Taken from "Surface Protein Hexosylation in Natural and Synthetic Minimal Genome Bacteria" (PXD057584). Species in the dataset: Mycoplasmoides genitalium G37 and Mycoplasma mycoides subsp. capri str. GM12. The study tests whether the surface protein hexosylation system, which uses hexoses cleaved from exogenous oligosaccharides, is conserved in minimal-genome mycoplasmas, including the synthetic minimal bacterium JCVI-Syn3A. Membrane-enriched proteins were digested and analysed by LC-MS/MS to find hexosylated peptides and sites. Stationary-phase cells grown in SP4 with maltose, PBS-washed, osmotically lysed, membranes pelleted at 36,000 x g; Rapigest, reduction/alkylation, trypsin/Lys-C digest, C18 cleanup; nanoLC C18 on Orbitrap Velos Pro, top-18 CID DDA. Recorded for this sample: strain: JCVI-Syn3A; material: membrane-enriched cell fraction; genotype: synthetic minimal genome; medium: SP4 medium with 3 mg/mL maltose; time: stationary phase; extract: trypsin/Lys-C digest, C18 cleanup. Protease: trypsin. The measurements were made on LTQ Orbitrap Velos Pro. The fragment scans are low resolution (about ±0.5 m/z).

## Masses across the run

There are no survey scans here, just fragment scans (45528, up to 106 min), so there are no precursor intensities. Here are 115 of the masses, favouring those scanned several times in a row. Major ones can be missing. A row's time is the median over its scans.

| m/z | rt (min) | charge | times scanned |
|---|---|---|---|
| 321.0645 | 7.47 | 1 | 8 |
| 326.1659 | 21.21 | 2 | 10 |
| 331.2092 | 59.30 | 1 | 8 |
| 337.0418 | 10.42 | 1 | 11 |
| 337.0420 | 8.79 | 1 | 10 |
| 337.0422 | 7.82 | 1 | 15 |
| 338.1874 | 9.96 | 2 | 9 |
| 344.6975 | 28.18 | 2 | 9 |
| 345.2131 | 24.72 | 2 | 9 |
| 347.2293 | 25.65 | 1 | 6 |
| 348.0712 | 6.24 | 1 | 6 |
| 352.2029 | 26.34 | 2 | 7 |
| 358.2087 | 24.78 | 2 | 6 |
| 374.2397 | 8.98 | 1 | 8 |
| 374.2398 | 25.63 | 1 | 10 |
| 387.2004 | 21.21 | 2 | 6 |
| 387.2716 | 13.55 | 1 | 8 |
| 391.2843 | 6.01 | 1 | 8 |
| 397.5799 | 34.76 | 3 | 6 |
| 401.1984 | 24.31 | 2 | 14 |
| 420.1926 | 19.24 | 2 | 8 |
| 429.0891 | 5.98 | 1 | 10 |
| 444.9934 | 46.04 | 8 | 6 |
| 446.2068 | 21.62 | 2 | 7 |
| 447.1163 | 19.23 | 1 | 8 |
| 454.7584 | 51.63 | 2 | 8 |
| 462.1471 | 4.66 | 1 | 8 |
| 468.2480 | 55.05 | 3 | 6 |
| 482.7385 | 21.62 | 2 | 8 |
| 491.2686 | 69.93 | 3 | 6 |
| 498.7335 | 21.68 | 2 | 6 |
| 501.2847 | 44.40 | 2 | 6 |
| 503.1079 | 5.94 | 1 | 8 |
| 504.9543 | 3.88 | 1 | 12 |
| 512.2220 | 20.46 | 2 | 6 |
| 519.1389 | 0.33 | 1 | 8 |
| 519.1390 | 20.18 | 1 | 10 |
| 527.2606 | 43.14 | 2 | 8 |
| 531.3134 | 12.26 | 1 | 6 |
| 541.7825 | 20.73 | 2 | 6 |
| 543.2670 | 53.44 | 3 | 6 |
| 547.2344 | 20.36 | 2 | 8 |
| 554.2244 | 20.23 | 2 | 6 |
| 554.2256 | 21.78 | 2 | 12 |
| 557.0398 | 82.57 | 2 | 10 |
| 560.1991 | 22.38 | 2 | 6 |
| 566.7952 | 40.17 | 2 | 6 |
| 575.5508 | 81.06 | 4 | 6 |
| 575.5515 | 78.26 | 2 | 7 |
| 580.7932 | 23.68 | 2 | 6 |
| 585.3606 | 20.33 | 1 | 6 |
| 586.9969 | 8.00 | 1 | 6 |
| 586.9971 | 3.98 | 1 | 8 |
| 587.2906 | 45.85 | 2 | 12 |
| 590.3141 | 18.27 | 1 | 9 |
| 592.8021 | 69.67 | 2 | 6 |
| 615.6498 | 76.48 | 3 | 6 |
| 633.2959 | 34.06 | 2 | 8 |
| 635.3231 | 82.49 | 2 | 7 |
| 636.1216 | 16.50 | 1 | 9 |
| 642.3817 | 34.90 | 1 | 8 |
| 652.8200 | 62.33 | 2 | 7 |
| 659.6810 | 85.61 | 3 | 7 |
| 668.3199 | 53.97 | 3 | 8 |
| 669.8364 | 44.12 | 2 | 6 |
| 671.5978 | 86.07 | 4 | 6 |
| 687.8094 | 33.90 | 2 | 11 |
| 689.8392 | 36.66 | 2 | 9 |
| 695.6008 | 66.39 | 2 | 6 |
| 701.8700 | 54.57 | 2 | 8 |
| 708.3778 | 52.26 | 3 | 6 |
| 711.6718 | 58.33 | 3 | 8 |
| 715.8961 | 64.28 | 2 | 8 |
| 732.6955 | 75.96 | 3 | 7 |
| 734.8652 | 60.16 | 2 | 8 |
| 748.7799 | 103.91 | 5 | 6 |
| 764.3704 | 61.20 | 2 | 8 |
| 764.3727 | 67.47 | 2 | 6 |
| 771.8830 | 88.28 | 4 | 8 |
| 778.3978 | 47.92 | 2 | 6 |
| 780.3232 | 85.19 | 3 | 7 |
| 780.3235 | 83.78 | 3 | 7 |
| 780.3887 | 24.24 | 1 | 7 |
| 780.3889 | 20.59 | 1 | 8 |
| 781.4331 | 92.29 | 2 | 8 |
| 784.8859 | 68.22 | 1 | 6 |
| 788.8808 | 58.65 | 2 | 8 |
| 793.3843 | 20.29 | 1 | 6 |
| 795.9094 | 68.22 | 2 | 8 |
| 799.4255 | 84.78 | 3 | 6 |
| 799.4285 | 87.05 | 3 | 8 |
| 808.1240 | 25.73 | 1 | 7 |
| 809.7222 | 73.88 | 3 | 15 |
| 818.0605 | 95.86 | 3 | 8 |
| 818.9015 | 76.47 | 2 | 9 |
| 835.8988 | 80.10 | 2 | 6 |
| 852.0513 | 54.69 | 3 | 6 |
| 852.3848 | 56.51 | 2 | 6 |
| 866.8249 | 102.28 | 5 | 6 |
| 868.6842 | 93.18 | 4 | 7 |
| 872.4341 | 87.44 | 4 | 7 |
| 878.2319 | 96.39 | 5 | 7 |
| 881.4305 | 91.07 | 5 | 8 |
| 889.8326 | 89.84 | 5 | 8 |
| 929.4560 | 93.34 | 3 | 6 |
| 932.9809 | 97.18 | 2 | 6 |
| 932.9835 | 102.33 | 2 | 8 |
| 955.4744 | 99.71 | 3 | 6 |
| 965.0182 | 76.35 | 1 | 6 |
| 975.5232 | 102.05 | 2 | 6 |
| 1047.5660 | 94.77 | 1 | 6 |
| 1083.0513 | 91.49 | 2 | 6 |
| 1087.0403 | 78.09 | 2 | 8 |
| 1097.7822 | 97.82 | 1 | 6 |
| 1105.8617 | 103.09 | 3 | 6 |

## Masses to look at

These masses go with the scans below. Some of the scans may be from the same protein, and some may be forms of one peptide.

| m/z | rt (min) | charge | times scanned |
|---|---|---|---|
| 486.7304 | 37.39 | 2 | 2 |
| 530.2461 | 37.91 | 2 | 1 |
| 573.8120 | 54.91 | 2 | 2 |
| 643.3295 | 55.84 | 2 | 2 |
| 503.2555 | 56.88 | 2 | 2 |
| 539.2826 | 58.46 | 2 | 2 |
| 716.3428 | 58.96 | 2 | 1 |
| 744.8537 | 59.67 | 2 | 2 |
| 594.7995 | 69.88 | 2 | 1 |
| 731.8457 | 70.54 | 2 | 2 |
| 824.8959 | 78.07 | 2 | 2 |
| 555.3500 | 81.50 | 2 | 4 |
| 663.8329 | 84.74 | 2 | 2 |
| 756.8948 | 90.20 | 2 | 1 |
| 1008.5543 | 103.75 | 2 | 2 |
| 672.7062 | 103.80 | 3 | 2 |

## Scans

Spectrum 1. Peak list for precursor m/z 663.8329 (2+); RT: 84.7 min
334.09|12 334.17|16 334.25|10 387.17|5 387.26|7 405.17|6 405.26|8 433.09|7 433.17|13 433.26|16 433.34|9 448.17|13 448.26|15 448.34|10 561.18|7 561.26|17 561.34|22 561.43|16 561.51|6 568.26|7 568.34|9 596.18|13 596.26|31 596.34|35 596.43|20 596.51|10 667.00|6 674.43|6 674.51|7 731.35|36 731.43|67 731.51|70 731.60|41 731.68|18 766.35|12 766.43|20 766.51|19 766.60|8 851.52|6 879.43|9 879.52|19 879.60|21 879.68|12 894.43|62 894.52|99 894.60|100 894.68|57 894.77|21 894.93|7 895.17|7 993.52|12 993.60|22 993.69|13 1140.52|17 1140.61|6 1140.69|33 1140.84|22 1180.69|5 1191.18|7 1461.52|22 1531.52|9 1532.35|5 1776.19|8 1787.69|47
Identified fragments: b3 at 334.17 | a4 at 405.26 | b4 at 433.26 | y4 at 448.26 | y5 at 561.34 | a5 at 568.34 | b5 at 596.34 | y6 at 674.51 | y7 at 731.51 | b7 at 766.43 | a8 at 851.52 | b8 at 879.60 | y8 at 894.60 | y9 at 993.60 | y10 at 1140.69 | b11 at 1180.69
Candidate sequences:
  ADFVYGLIDDAK 0.99

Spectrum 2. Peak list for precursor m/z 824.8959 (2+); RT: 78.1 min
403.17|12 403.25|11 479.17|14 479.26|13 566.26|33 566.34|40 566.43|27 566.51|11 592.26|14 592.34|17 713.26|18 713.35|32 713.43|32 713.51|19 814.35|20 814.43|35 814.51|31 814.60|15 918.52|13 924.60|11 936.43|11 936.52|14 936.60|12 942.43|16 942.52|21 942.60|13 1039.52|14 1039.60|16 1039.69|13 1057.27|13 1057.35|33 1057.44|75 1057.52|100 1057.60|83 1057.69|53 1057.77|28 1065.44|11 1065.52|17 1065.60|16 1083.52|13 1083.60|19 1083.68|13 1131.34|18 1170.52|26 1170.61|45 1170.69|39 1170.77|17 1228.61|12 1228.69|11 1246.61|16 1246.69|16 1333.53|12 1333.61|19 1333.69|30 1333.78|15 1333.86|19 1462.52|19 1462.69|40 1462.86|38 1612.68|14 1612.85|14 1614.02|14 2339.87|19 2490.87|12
Identified fragments: y3 at 403.17 | b4 at 479.17 | y4 at 566.34 | b5 at 592.34 | y5 at 713.35 | y6 at 814.43 | b8-H2O at 918.52 | y7-H2O at 924.60 | b8 at 936.52 | y7 at 942.52 | y8-H2O at 1039.60 | y8 at 1057.52 | b9-H2O at 1065.52 | b9 at 1083.60 | y9 at 1170.61 | b10-H2O at 1228.61 | b10 at 1246.69 | y10 at 1333.69 | y11 at 1462.69
Candidate sequences:
  SVEYIDQTFYEVR 0.99

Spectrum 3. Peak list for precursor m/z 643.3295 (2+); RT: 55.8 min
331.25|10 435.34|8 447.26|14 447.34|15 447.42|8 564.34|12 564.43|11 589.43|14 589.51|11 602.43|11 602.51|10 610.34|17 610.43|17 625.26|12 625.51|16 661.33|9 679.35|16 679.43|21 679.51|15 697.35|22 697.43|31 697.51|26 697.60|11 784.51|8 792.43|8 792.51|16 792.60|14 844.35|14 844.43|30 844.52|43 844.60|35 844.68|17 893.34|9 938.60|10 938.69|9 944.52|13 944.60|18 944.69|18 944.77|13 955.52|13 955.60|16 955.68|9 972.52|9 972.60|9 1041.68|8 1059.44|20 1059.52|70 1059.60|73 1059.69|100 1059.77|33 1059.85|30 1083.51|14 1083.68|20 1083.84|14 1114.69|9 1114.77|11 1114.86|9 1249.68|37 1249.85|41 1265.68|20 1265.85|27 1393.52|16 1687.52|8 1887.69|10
Identified fragments: y4 at 447.34 | b6 at 589.43 | y5 at 610.43 | y6-H2O at 679.43 | y6 at 697.43 | y7 at 844.52 | y9-NH3 or a10 at 955.52 | y9 at 972.60 | y10-H2O at 1041.68 | y10 at 1059.69 | a11 at 1083.68
Candidate sequences:
  IISGAFSYSGQR 0.90

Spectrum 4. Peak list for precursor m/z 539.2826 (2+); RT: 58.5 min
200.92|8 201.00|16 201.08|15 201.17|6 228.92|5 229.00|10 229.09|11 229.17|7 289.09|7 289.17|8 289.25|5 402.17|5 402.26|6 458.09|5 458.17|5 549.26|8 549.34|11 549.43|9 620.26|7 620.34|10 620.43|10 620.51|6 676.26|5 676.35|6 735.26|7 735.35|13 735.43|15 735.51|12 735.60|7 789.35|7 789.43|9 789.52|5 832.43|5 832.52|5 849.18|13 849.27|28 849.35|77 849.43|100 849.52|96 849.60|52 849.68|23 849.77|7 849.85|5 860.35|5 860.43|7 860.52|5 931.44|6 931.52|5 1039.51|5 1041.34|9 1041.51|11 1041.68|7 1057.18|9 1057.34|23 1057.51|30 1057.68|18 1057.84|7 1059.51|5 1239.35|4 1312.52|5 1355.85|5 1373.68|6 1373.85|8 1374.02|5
Identified fragments: a2 or y2-NH3 at 201.00 | b2 at 229.09 | y3 at 289.17 | y4 at 402.26 | b4 at 458.09 | y5 at 549.34 | y6 at 620.34 | b6 at 676.35 | y7 at 735.43 | b7 at 789.43 | y8 at 849.43 | b8 at 860.43 | b9 at 931.44
Candidate sequences:
  DINDAFIAAK 0.99

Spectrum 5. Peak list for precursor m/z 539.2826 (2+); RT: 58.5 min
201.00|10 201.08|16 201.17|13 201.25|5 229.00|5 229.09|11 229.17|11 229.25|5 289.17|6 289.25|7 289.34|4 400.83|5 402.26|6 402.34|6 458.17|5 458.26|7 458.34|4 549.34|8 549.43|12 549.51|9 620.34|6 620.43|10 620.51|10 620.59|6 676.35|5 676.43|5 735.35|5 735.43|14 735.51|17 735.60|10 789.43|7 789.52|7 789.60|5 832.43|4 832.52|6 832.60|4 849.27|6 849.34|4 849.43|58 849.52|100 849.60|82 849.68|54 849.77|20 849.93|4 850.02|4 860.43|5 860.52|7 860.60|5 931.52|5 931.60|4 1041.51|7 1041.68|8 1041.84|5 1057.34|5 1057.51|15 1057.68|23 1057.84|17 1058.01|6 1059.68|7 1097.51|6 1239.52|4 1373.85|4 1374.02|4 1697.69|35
Same precursor as scan 4 and at about the same time. Shared peaks include scan 4's b8, b9, y3, y4, y5, y6, y7 and y8.
Identified fragments: a2 or y2-NH3 at 201.00 | b2 at 229.09 | y3 at 289.25 | y4 at 402.34 | b4 at 458.26 | y5 at 549.43 | y6 at 620.51 | b6 at 676.35 | y7 at 735.51 | b7 at 789.52 | y8 at 849.52 | b8 at 860.52 | b9 at 931.52
Candidate sequences:
  DINDAFIAAK 0.99

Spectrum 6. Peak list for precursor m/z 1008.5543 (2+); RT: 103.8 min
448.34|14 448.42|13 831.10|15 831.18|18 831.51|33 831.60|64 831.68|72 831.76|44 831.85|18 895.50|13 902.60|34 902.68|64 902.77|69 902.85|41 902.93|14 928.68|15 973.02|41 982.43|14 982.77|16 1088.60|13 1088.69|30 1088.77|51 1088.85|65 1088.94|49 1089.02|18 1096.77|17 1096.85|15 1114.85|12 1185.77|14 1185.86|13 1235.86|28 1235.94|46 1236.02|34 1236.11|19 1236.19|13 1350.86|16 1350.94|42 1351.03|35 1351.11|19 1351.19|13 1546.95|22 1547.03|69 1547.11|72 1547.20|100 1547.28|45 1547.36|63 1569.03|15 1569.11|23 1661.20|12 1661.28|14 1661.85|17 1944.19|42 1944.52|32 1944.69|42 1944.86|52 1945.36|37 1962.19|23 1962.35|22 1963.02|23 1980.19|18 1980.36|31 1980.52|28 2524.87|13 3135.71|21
Identified fragments: y4 at 448.34 | y16 2+ at 831.18 | y8 at 831.68 | y9 at 902.77 | b8 at 928.68 | y11 at 1088.85 | b10-H2O at 1096.77 | b10 at 1114.85 | b11 at 1185.77 | y12 at 1235.94 | y13 at 1350.94 | y15 at 1547.20 | b15 at 1569.11 | y16 at 1661.28
Candidate sequences:
  EIINPVDFSVAGQVVSLTK 0.90

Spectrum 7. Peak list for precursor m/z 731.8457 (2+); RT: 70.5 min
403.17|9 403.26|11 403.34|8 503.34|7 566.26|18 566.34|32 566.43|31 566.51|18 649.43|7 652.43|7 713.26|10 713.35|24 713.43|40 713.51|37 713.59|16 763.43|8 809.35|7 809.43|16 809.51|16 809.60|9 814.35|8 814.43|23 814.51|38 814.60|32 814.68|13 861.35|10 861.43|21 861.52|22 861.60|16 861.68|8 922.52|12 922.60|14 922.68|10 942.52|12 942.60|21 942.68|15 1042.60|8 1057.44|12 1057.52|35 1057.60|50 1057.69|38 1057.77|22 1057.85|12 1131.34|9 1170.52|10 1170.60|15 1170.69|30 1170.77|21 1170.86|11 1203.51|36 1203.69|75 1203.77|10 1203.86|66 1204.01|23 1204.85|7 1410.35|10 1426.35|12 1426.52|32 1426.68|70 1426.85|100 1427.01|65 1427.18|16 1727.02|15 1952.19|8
Against scan 2, the neutral mass is about 186.10 Da lighter. Recurring here: scan 2's y3, y4, y5, y6, y7, y8 and y9.
Identified fragments: y3 at 403.26 | b4-H2O at 503.34 | y4 at 566.34 | b5 at 649.43 | y5 at 713.43 | y6 at 814.51 | y7 at 942.60 | b8-H2O at 1042.60 | y8 at 1057.60 | y9 at 1170.69
Candidate sequences:
  EYIDQTFYEVR 0.90

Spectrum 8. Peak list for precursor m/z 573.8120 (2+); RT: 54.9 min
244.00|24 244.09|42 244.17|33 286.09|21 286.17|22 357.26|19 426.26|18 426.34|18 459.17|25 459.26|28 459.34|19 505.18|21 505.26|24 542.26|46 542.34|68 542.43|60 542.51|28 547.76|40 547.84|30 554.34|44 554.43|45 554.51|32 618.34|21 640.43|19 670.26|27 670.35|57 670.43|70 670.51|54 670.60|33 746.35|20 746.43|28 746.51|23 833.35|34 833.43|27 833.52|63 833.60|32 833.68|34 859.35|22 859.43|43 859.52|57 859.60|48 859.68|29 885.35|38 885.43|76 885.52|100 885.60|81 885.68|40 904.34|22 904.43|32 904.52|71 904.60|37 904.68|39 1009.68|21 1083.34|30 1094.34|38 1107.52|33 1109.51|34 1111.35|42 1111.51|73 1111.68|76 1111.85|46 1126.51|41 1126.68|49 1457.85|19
Identified fragments: y2 at 244.09 | a3 at 286.17 | y3 at 357.26 | b4-H2O at 459.26 | y5 at 542.34 | y6 at 670.43 | y7 at 833.52 | b8-H2O at 885.52 | y8 at 904.52
Candidate sequences:
  ELAYQANLPK 0.90

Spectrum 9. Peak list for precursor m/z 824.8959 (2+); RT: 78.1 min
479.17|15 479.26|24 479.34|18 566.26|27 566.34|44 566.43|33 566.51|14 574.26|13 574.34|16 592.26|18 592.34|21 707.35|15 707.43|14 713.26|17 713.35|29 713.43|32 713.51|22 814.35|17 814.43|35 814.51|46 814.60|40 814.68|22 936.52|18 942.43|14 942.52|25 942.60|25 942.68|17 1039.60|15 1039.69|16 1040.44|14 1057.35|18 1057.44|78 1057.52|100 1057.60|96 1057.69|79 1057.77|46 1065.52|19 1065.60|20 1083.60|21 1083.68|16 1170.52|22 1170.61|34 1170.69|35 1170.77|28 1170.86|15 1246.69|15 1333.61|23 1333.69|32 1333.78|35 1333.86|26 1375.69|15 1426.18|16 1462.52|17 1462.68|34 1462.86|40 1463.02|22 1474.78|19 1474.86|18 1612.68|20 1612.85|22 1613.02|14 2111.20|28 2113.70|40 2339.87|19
Same precursor as scan 2 and at about the same time. The peaks in common include scan 2's y4, y5, y6, y7, y8, y9, y10 and y11.
Identified fragments: b4 at 479.26 | y4 at 566.34 | b5-H2O at 574.34 | b5 at 592.34 | b6 at 707.35 | y5 at 713.43 | y6 at 814.51 | b8 at 936.52 | y7 at 942.52 | y8-H2O at 1039.69 | y8 at 1057.52 | b9-H2O at 1065.60 | b9 at 1083.60 | y9 at 1170.69 | b10 at 1246.69 | y10 at 1333.78 | b11 at 1375.69 | y11 at 1462.86 | b12 at 1474.78
Candidate sequences:
  SVEYIDQTFYEVR 0.99

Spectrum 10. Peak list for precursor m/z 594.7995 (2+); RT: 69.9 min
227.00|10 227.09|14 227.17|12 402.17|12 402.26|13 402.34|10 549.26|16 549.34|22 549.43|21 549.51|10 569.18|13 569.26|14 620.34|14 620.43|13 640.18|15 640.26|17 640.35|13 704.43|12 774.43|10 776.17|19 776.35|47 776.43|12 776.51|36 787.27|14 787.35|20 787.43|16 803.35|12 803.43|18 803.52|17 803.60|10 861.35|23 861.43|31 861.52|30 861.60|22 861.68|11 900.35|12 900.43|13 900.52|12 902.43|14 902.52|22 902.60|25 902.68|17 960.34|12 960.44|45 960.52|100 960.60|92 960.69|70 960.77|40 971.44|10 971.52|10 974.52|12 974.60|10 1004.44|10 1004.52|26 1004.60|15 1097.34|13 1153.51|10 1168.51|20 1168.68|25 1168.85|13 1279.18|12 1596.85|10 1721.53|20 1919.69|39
Relative to scan 4, this peptide measures about 111.03 Da heavier. The peaks in common include scan 4's y4, y5 and y6. Moved by the same mass: scan 4's b4 to 569.26 (b5 here), b6 to 787.35 (b7 here), b7 to 900.43 (b8 here), b8 to 971.44 (b9 here).
Identified fragments: b2 at 227.09 | y4 at 402.26 | y5 at 549.34 | b5 at 569.26 | y6 at 620.34 | b6 at 640.26 | b7 at 787.35 | b8 at 900.43 | b9 at 971.44
Candidate sequences:
  [-17.0265]-QDINDAFIAAK 0.90

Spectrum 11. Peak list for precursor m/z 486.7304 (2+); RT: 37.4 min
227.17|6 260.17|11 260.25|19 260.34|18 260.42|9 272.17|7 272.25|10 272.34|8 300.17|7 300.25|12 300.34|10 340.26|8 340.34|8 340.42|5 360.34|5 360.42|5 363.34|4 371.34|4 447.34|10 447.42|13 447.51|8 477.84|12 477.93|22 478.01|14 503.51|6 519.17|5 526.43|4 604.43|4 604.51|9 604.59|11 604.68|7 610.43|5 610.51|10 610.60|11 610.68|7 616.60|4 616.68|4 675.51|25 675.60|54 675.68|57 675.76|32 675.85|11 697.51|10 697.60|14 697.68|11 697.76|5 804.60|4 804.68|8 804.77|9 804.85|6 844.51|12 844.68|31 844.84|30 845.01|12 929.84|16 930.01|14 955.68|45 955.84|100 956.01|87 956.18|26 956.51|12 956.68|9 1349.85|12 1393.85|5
Relative to scan 3, this peptide measures about 313.20 Da lighter. The peaks in common include scan 3's y4, y5, y6 and y7.
Identified fragments: y6-H2O 2+ at 340.42 | y3 at 360.34 | b4 at 363.34 | y4 at 447.42 | p-H2O 2+ at 477.93 | b5 at 526.43 | y5 at 610.60 | y6 at 697.60 | y7 at 844.68
Candidate sequences:
  GAFSYSGQR 0.70

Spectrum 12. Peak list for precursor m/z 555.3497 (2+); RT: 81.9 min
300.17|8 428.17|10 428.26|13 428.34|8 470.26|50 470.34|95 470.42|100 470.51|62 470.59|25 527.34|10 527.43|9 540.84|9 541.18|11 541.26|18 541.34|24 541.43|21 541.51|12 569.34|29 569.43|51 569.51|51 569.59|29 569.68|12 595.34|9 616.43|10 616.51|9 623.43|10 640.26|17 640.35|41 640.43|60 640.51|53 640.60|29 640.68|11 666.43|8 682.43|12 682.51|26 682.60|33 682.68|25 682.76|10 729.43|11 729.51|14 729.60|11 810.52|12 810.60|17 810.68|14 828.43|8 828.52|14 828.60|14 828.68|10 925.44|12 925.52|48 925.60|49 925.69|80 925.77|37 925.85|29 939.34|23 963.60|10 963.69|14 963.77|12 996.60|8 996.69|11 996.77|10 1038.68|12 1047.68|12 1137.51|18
Identified fragments: b3 at 300.17 | b4 at 428.26 | y4 at 470.42 | b5 at 541.34 | y5 at 569.51 | b6-NH3 at 623.43 | b6 at 640.43 | y6 at 682.60 | y7 at 810.60 | y8 at 925.69 | b9 at 963.69 | y9 at 996.69
Candidate sequences:
  IADQLVPLLK 0.99

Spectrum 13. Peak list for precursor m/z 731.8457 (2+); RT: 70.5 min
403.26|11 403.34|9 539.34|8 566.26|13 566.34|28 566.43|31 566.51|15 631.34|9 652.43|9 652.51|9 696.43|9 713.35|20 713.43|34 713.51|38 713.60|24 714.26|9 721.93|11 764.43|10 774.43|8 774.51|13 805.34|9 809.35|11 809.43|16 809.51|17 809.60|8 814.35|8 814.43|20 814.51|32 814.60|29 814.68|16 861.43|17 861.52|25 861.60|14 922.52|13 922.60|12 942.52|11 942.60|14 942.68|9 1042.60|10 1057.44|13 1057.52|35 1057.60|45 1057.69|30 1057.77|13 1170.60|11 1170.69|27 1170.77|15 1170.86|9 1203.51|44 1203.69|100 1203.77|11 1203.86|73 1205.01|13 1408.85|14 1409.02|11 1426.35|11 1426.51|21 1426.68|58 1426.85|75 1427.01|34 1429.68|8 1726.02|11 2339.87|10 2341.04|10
Same precursor as scan 7 and at about the same time. The peaks in common include scan 7's y3, y4, y5, y6, y7, y8 and y9.
Identified fragments: y3 at 403.26 | y4 at 566.43 | b5-H2O at 631.34 | y5-NH3 at 696.43 | y5 at 713.51 | y6 at 814.51 | y7 at 942.60 | b8-H2O at 1042.60 | y8 at 1057.60 | y9 at 1170.69
Candidate sequences:
  EYIDQTFYEVR 0.90

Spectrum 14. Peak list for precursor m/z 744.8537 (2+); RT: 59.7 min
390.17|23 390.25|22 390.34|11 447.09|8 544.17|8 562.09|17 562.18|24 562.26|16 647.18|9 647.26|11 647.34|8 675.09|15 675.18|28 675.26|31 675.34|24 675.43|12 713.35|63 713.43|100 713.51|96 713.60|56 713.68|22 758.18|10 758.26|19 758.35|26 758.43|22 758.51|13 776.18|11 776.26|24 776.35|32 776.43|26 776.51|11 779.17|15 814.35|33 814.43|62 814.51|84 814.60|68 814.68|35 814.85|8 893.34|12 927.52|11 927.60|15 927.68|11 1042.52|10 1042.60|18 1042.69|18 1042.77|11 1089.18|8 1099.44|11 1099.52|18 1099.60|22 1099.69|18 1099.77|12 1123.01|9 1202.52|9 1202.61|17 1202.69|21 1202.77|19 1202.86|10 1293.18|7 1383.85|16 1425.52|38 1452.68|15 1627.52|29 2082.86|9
Identified fragments: y3 at 390.17 | b3 at 447.09 | b4-H2O at 544.17 | b4 at 562.18 | a5 at 647.26 | b5 at 675.26 | y6 at 713.43 | b6-H2O at 758.35 | b6 at 776.35 | y7 at 814.51 | y8 at 927.60 | y9 at 1042.60 | b9 at 1099.60 | y10 at 1202.69
Candidate sequences:
  [+57.0215]-DNC[+57.0215]DITPLIDQK 0.45
  D[+57.0215]NC[+57.0215]DITPLIDQK 0.25
Too few site-determining ions to place the modification firmly.

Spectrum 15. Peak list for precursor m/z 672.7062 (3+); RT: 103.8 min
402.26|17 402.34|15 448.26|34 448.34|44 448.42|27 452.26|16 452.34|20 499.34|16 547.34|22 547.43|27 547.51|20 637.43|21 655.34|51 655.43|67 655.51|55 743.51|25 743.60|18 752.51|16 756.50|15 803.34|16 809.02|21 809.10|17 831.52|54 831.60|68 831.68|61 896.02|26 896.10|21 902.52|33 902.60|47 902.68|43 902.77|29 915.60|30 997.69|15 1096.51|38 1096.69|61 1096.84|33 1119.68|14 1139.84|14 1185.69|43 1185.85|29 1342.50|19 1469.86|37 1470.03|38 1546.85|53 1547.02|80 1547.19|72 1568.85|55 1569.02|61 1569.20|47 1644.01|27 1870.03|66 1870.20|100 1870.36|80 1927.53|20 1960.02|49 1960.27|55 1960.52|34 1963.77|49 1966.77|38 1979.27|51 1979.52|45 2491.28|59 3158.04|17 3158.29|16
Same neutral mass as scan 6, in a different charge state and at about the same time. Recurring here: scan 6's b11, b15, y4, y8, y9 and y15.
Identified fragments: y4 at 448.34 | y9 2+ or b4-H2O at 452.26 | b9-H2O 2+ at 499.34 | y5 at 547.43 | y7-H2O at 756.50 | y8 at 831.60 | y9 at 902.60 | b9-H2O at 997.69 | b11 at 1185.69 | b14 at 1470.03 | y15 at 1547.02 | b15 at 1569.02 | y16-NH3 at 1644.01 | b18 at 1870.20
Candidate sequences:
  EIINPVDFSVAGQVVSLTK 0.65

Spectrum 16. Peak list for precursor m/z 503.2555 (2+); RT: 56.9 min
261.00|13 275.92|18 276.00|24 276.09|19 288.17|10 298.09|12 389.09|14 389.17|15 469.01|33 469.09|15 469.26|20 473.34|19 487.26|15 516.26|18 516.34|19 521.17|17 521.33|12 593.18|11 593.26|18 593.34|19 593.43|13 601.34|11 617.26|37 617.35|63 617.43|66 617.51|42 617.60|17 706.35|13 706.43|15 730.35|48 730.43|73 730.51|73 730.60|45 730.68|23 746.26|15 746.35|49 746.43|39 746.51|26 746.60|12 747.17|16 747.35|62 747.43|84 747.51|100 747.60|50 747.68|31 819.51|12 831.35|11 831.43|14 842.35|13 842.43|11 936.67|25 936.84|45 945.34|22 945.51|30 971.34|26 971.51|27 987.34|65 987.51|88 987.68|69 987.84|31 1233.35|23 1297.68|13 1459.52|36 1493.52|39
Identified fragments: b2 at 276.00 | y2 at 288.17 | b3 at 389.17 | y4 at 516.34 | b5-H2O at 601.34 | y5 at 617.43 | y6 at 730.43 | b7 at 831.43
Candidate sequences:
  DC[+57.0215]LTEVIR 0.90

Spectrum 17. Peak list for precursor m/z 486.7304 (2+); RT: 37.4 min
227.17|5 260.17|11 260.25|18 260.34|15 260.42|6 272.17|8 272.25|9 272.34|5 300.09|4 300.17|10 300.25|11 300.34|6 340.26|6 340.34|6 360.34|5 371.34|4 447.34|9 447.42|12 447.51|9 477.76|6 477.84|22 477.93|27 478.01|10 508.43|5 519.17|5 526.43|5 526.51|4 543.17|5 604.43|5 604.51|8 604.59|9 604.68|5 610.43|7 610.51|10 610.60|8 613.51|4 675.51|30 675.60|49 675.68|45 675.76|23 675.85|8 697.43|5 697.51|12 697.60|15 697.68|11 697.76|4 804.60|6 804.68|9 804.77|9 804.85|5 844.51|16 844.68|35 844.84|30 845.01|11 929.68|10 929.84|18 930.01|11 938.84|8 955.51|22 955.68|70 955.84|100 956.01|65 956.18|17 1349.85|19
Compared with scan 3, this peptide measures about 313.20 Da lighter. The peaks in common include scan 3's y4, y5, y6 and y7.
Identified fragments: y3 at 360.34 | y4 at 447.42 | p-H2O 2+ at 477.93 | b5-H2O at 508.43 | b5 at 526.43 | y5 at 610.51 | b6 at 613.51 | y6 at 697.60 | y7 at 844.68
Candidate sequences:
  GAFSYSGQR 0.75

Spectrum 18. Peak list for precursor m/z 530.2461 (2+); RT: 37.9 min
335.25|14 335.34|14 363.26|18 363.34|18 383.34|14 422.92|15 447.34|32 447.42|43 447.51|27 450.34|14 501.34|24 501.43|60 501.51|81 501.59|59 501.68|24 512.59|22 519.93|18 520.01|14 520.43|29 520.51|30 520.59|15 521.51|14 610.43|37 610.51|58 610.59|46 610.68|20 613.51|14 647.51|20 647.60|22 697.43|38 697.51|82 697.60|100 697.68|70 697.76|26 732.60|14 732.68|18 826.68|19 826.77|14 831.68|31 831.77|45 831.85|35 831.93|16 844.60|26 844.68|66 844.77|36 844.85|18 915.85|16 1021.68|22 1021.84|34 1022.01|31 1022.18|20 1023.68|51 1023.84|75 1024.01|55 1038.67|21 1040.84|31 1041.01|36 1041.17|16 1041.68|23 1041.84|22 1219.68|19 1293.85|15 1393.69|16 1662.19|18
Compared with scan 3, this peptide measures about 226.17 Da lighter. Shared peaks include scan 3's y4, y5, y6 and y7. Shifted by that mass: scan 3's b6 to 363.26 (b4 here).
Identified fragments: a4 at 335.25 | b4 at 363.26 | y7 2+ at 422.92 | y4 at 447.42 | b5 at 450.34 | y5 at 610.51 | b6 at 613.51 | y6 at 697.60 | y7 at 844.68 | y8 at 915.85
Candidate sequences:
  SGAFSYSGQR 0.75

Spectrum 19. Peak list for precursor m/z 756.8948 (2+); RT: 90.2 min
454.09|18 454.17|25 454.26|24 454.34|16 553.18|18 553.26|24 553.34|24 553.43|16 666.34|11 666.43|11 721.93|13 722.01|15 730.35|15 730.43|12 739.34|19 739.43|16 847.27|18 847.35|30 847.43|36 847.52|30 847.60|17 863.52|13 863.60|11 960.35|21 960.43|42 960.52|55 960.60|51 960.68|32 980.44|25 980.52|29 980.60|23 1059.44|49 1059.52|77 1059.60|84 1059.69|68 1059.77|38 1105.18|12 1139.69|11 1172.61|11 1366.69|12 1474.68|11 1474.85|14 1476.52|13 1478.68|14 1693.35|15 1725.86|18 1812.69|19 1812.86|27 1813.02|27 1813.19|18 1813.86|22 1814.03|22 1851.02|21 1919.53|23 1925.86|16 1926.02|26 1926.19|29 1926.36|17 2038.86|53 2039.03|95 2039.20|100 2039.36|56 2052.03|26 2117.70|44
Identified fragments: b4 at 454.17 | b5 at 553.26 | b6 at 666.43 | y7 at 847.43 | y8 at 960.52 | y9 at 1059.60 | y10 at 1172.61 | b12 at 1366.69
Candidate sequences:
  D[+57.0215]PAIVLDDLDLEK 0.15
  [+57.0215]-DPAIVLDDLDLEK 0.15
Too few site-determining ions to place the modification firmly.

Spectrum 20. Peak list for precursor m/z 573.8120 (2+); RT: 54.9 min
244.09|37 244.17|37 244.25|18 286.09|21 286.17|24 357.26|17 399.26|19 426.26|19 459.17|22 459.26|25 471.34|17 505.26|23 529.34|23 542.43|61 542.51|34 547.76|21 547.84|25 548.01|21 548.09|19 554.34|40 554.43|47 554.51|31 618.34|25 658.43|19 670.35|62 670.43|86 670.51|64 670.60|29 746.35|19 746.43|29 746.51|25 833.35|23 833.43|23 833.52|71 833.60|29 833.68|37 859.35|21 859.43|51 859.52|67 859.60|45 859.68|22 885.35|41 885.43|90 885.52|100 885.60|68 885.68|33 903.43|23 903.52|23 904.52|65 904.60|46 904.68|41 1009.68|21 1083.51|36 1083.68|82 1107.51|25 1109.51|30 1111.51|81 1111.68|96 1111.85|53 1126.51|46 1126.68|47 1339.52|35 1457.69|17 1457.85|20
The same precursor as scan 8 and at about the same time. Shared peaks include scan 8's y2, y3, y5, y6, y7 and y8.
Identified fragments: y2 at 244.17 | a3 at 286.17 | y3 at 357.26 | b4-H2O at 459.26 | y4 at 471.34 | y5 at 542.43 | b6-H2O at 658.43 | y6 at 670.43 | y7 at 833.52 | b8-H2O at 885.52 | b8 at 903.43 | y8 at 904.52
Candidate sequences:
  ELAYQANLPK 0.90

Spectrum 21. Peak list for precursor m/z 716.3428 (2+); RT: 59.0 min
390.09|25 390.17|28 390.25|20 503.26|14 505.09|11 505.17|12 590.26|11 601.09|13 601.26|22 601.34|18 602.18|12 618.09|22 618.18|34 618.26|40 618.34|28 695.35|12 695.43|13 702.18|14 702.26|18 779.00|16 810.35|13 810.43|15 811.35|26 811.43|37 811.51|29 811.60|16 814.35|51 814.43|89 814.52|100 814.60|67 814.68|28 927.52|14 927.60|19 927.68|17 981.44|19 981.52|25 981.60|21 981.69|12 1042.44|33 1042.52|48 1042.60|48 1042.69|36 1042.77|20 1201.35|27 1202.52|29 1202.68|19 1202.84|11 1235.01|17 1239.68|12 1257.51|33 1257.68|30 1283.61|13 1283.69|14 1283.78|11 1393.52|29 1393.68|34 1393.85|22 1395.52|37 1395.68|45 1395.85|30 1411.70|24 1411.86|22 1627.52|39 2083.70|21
Identified fragments: b3 or y3 at 390.09 | y4 at 503.26 | b4 at 505.17 | a5 at 590.26 | b5-NH3 at 601.26 | b5 at 618.26 | y6-H2O at 695.43 | b6-NH3 at 702.26 | y7 at 814.52 | y8 at 927.60 | y9 at 1042.60 | y10 at 1202.52
Candidate sequences:
  DNC[+57.0215]DITPLIDQK 0.99

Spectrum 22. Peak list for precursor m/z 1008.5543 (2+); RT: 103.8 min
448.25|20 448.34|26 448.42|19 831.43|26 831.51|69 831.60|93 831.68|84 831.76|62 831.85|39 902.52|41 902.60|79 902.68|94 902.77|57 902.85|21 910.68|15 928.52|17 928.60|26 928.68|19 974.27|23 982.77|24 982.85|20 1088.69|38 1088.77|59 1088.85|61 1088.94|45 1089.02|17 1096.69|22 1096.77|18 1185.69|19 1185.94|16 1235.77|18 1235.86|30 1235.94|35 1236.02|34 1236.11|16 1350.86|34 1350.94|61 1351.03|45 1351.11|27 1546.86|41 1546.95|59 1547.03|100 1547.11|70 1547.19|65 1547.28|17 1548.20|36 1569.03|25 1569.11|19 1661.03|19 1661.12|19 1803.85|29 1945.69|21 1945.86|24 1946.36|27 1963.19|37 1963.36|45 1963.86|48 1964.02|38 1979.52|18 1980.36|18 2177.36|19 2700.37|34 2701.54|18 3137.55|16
Same precursor as scan 6 and at about the same time. Shared peaks include that scan's y4, y8, y9, y11, y12, y13, y15 and y16.
Identified fragments: y4 at 448.34 | y8 at 831.60 | y9 at 902.68 | b8-H2O at 910.68 | b8 at 928.60 | y11 at 1088.85 | b10-H2O at 1096.69 | b11 at 1185.69 | y12 at 1235.94 | y13 at 1350.94 | y15 at 1547.03 | b15 at 1569.03 | y16 at 1661.12
Candidate sequences:
  EIINPVDFSVAGQVVSLTK 0.90

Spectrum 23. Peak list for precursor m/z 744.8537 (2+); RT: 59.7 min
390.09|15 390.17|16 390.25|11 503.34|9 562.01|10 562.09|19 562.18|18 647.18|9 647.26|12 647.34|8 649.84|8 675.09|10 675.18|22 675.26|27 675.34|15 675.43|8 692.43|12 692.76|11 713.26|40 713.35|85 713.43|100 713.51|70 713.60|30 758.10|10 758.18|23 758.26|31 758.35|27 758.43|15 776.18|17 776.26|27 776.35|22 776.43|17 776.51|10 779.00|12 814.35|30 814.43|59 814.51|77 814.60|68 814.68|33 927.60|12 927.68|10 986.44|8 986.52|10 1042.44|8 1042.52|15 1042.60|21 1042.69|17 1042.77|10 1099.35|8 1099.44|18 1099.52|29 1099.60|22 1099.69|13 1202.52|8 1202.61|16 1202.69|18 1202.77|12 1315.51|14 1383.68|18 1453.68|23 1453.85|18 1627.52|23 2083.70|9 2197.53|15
Identified fragments: y3 at 390.17 | y4 at 503.34 | b4 at 562.09 | a5 at 647.26 | b5 at 675.26 | y6 at 713.43 | b6-H2O at 758.26 | b6 at 776.26 | y7 at 814.51 | y8 at 927.60 | b8 at 986.52 | y9 at 1042.60 | b9 at 1099.52 | y10 at 1202.69
Candidate sequences:
  [+57.0215]-DNC[+57.0215]DITPLIDQK 0.50
  DNC[+57.0215]D[+57.0215]ITPLIDQK 0.10
  D[+57.0215]NC[+57.0215]DITPLIDQK 0.10
Too few site-determining ions to place the modification firmly.

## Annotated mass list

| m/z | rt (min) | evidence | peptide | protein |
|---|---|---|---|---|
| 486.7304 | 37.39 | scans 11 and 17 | GAFSYSGQR (uncertain) | gapN, if the peptide is right |
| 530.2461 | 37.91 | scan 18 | SGAFSYSGQR (uncertain) | gapN, if the peptide is right |
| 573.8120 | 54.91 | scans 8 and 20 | ELAYQANLPK | gapN |
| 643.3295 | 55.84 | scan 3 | IISGAFSYSGQR | gapN |
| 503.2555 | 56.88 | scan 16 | DC[+57.0215]LTEVIR | gapN |
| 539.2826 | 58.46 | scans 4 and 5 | DINDAFIAAK | gapN |
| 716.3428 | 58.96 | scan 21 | DNC[+57.0215]DITPLIDQK | gapN |
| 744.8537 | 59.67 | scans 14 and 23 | [+57.0215]-DNC[+57.0215]DITPLIDQK (only a guess) | gapN, if the peptide is right |
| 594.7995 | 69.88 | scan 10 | [-17.0265]-QDINDAFIAAK | gapN |
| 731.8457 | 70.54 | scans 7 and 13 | EYIDQTFYEVR | gapN |
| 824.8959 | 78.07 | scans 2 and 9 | SVEYIDQTFYEVR | gapN |
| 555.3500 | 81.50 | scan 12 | IADQLVPLLK | gapN |
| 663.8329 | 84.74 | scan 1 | ADFVYGLIDDAK | gapN |
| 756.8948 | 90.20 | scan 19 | D[+57.0215]PAIVLDDLDLEK (only a guess) | gapN, if the peptide is right |
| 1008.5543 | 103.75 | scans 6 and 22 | EIINPVDFSVAGQVVSLTK | gapN |
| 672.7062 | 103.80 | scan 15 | EIINPVDFSVAGQVVSLTK (uncertain) | gapN, if the peptide is right |

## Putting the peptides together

- Scans 1, 2, 3, 4, 5, 6, 7, 8, 9, 10, 12, 13, 16, 20, 21 and 22: 11 peptides of NADP-dependent glyceraldehyde-3-phosphate dehydrogenase (gapN, A0AAE2EJ73, Mycoplasma mycoides). These scans cover residues 20-49, 95-115, 188-197, 269-280, 293-302, 315-326 and 328-339 of its 471 residues. Scans 11, 14, 15, 17, 18, 19 and 23 may belong here too.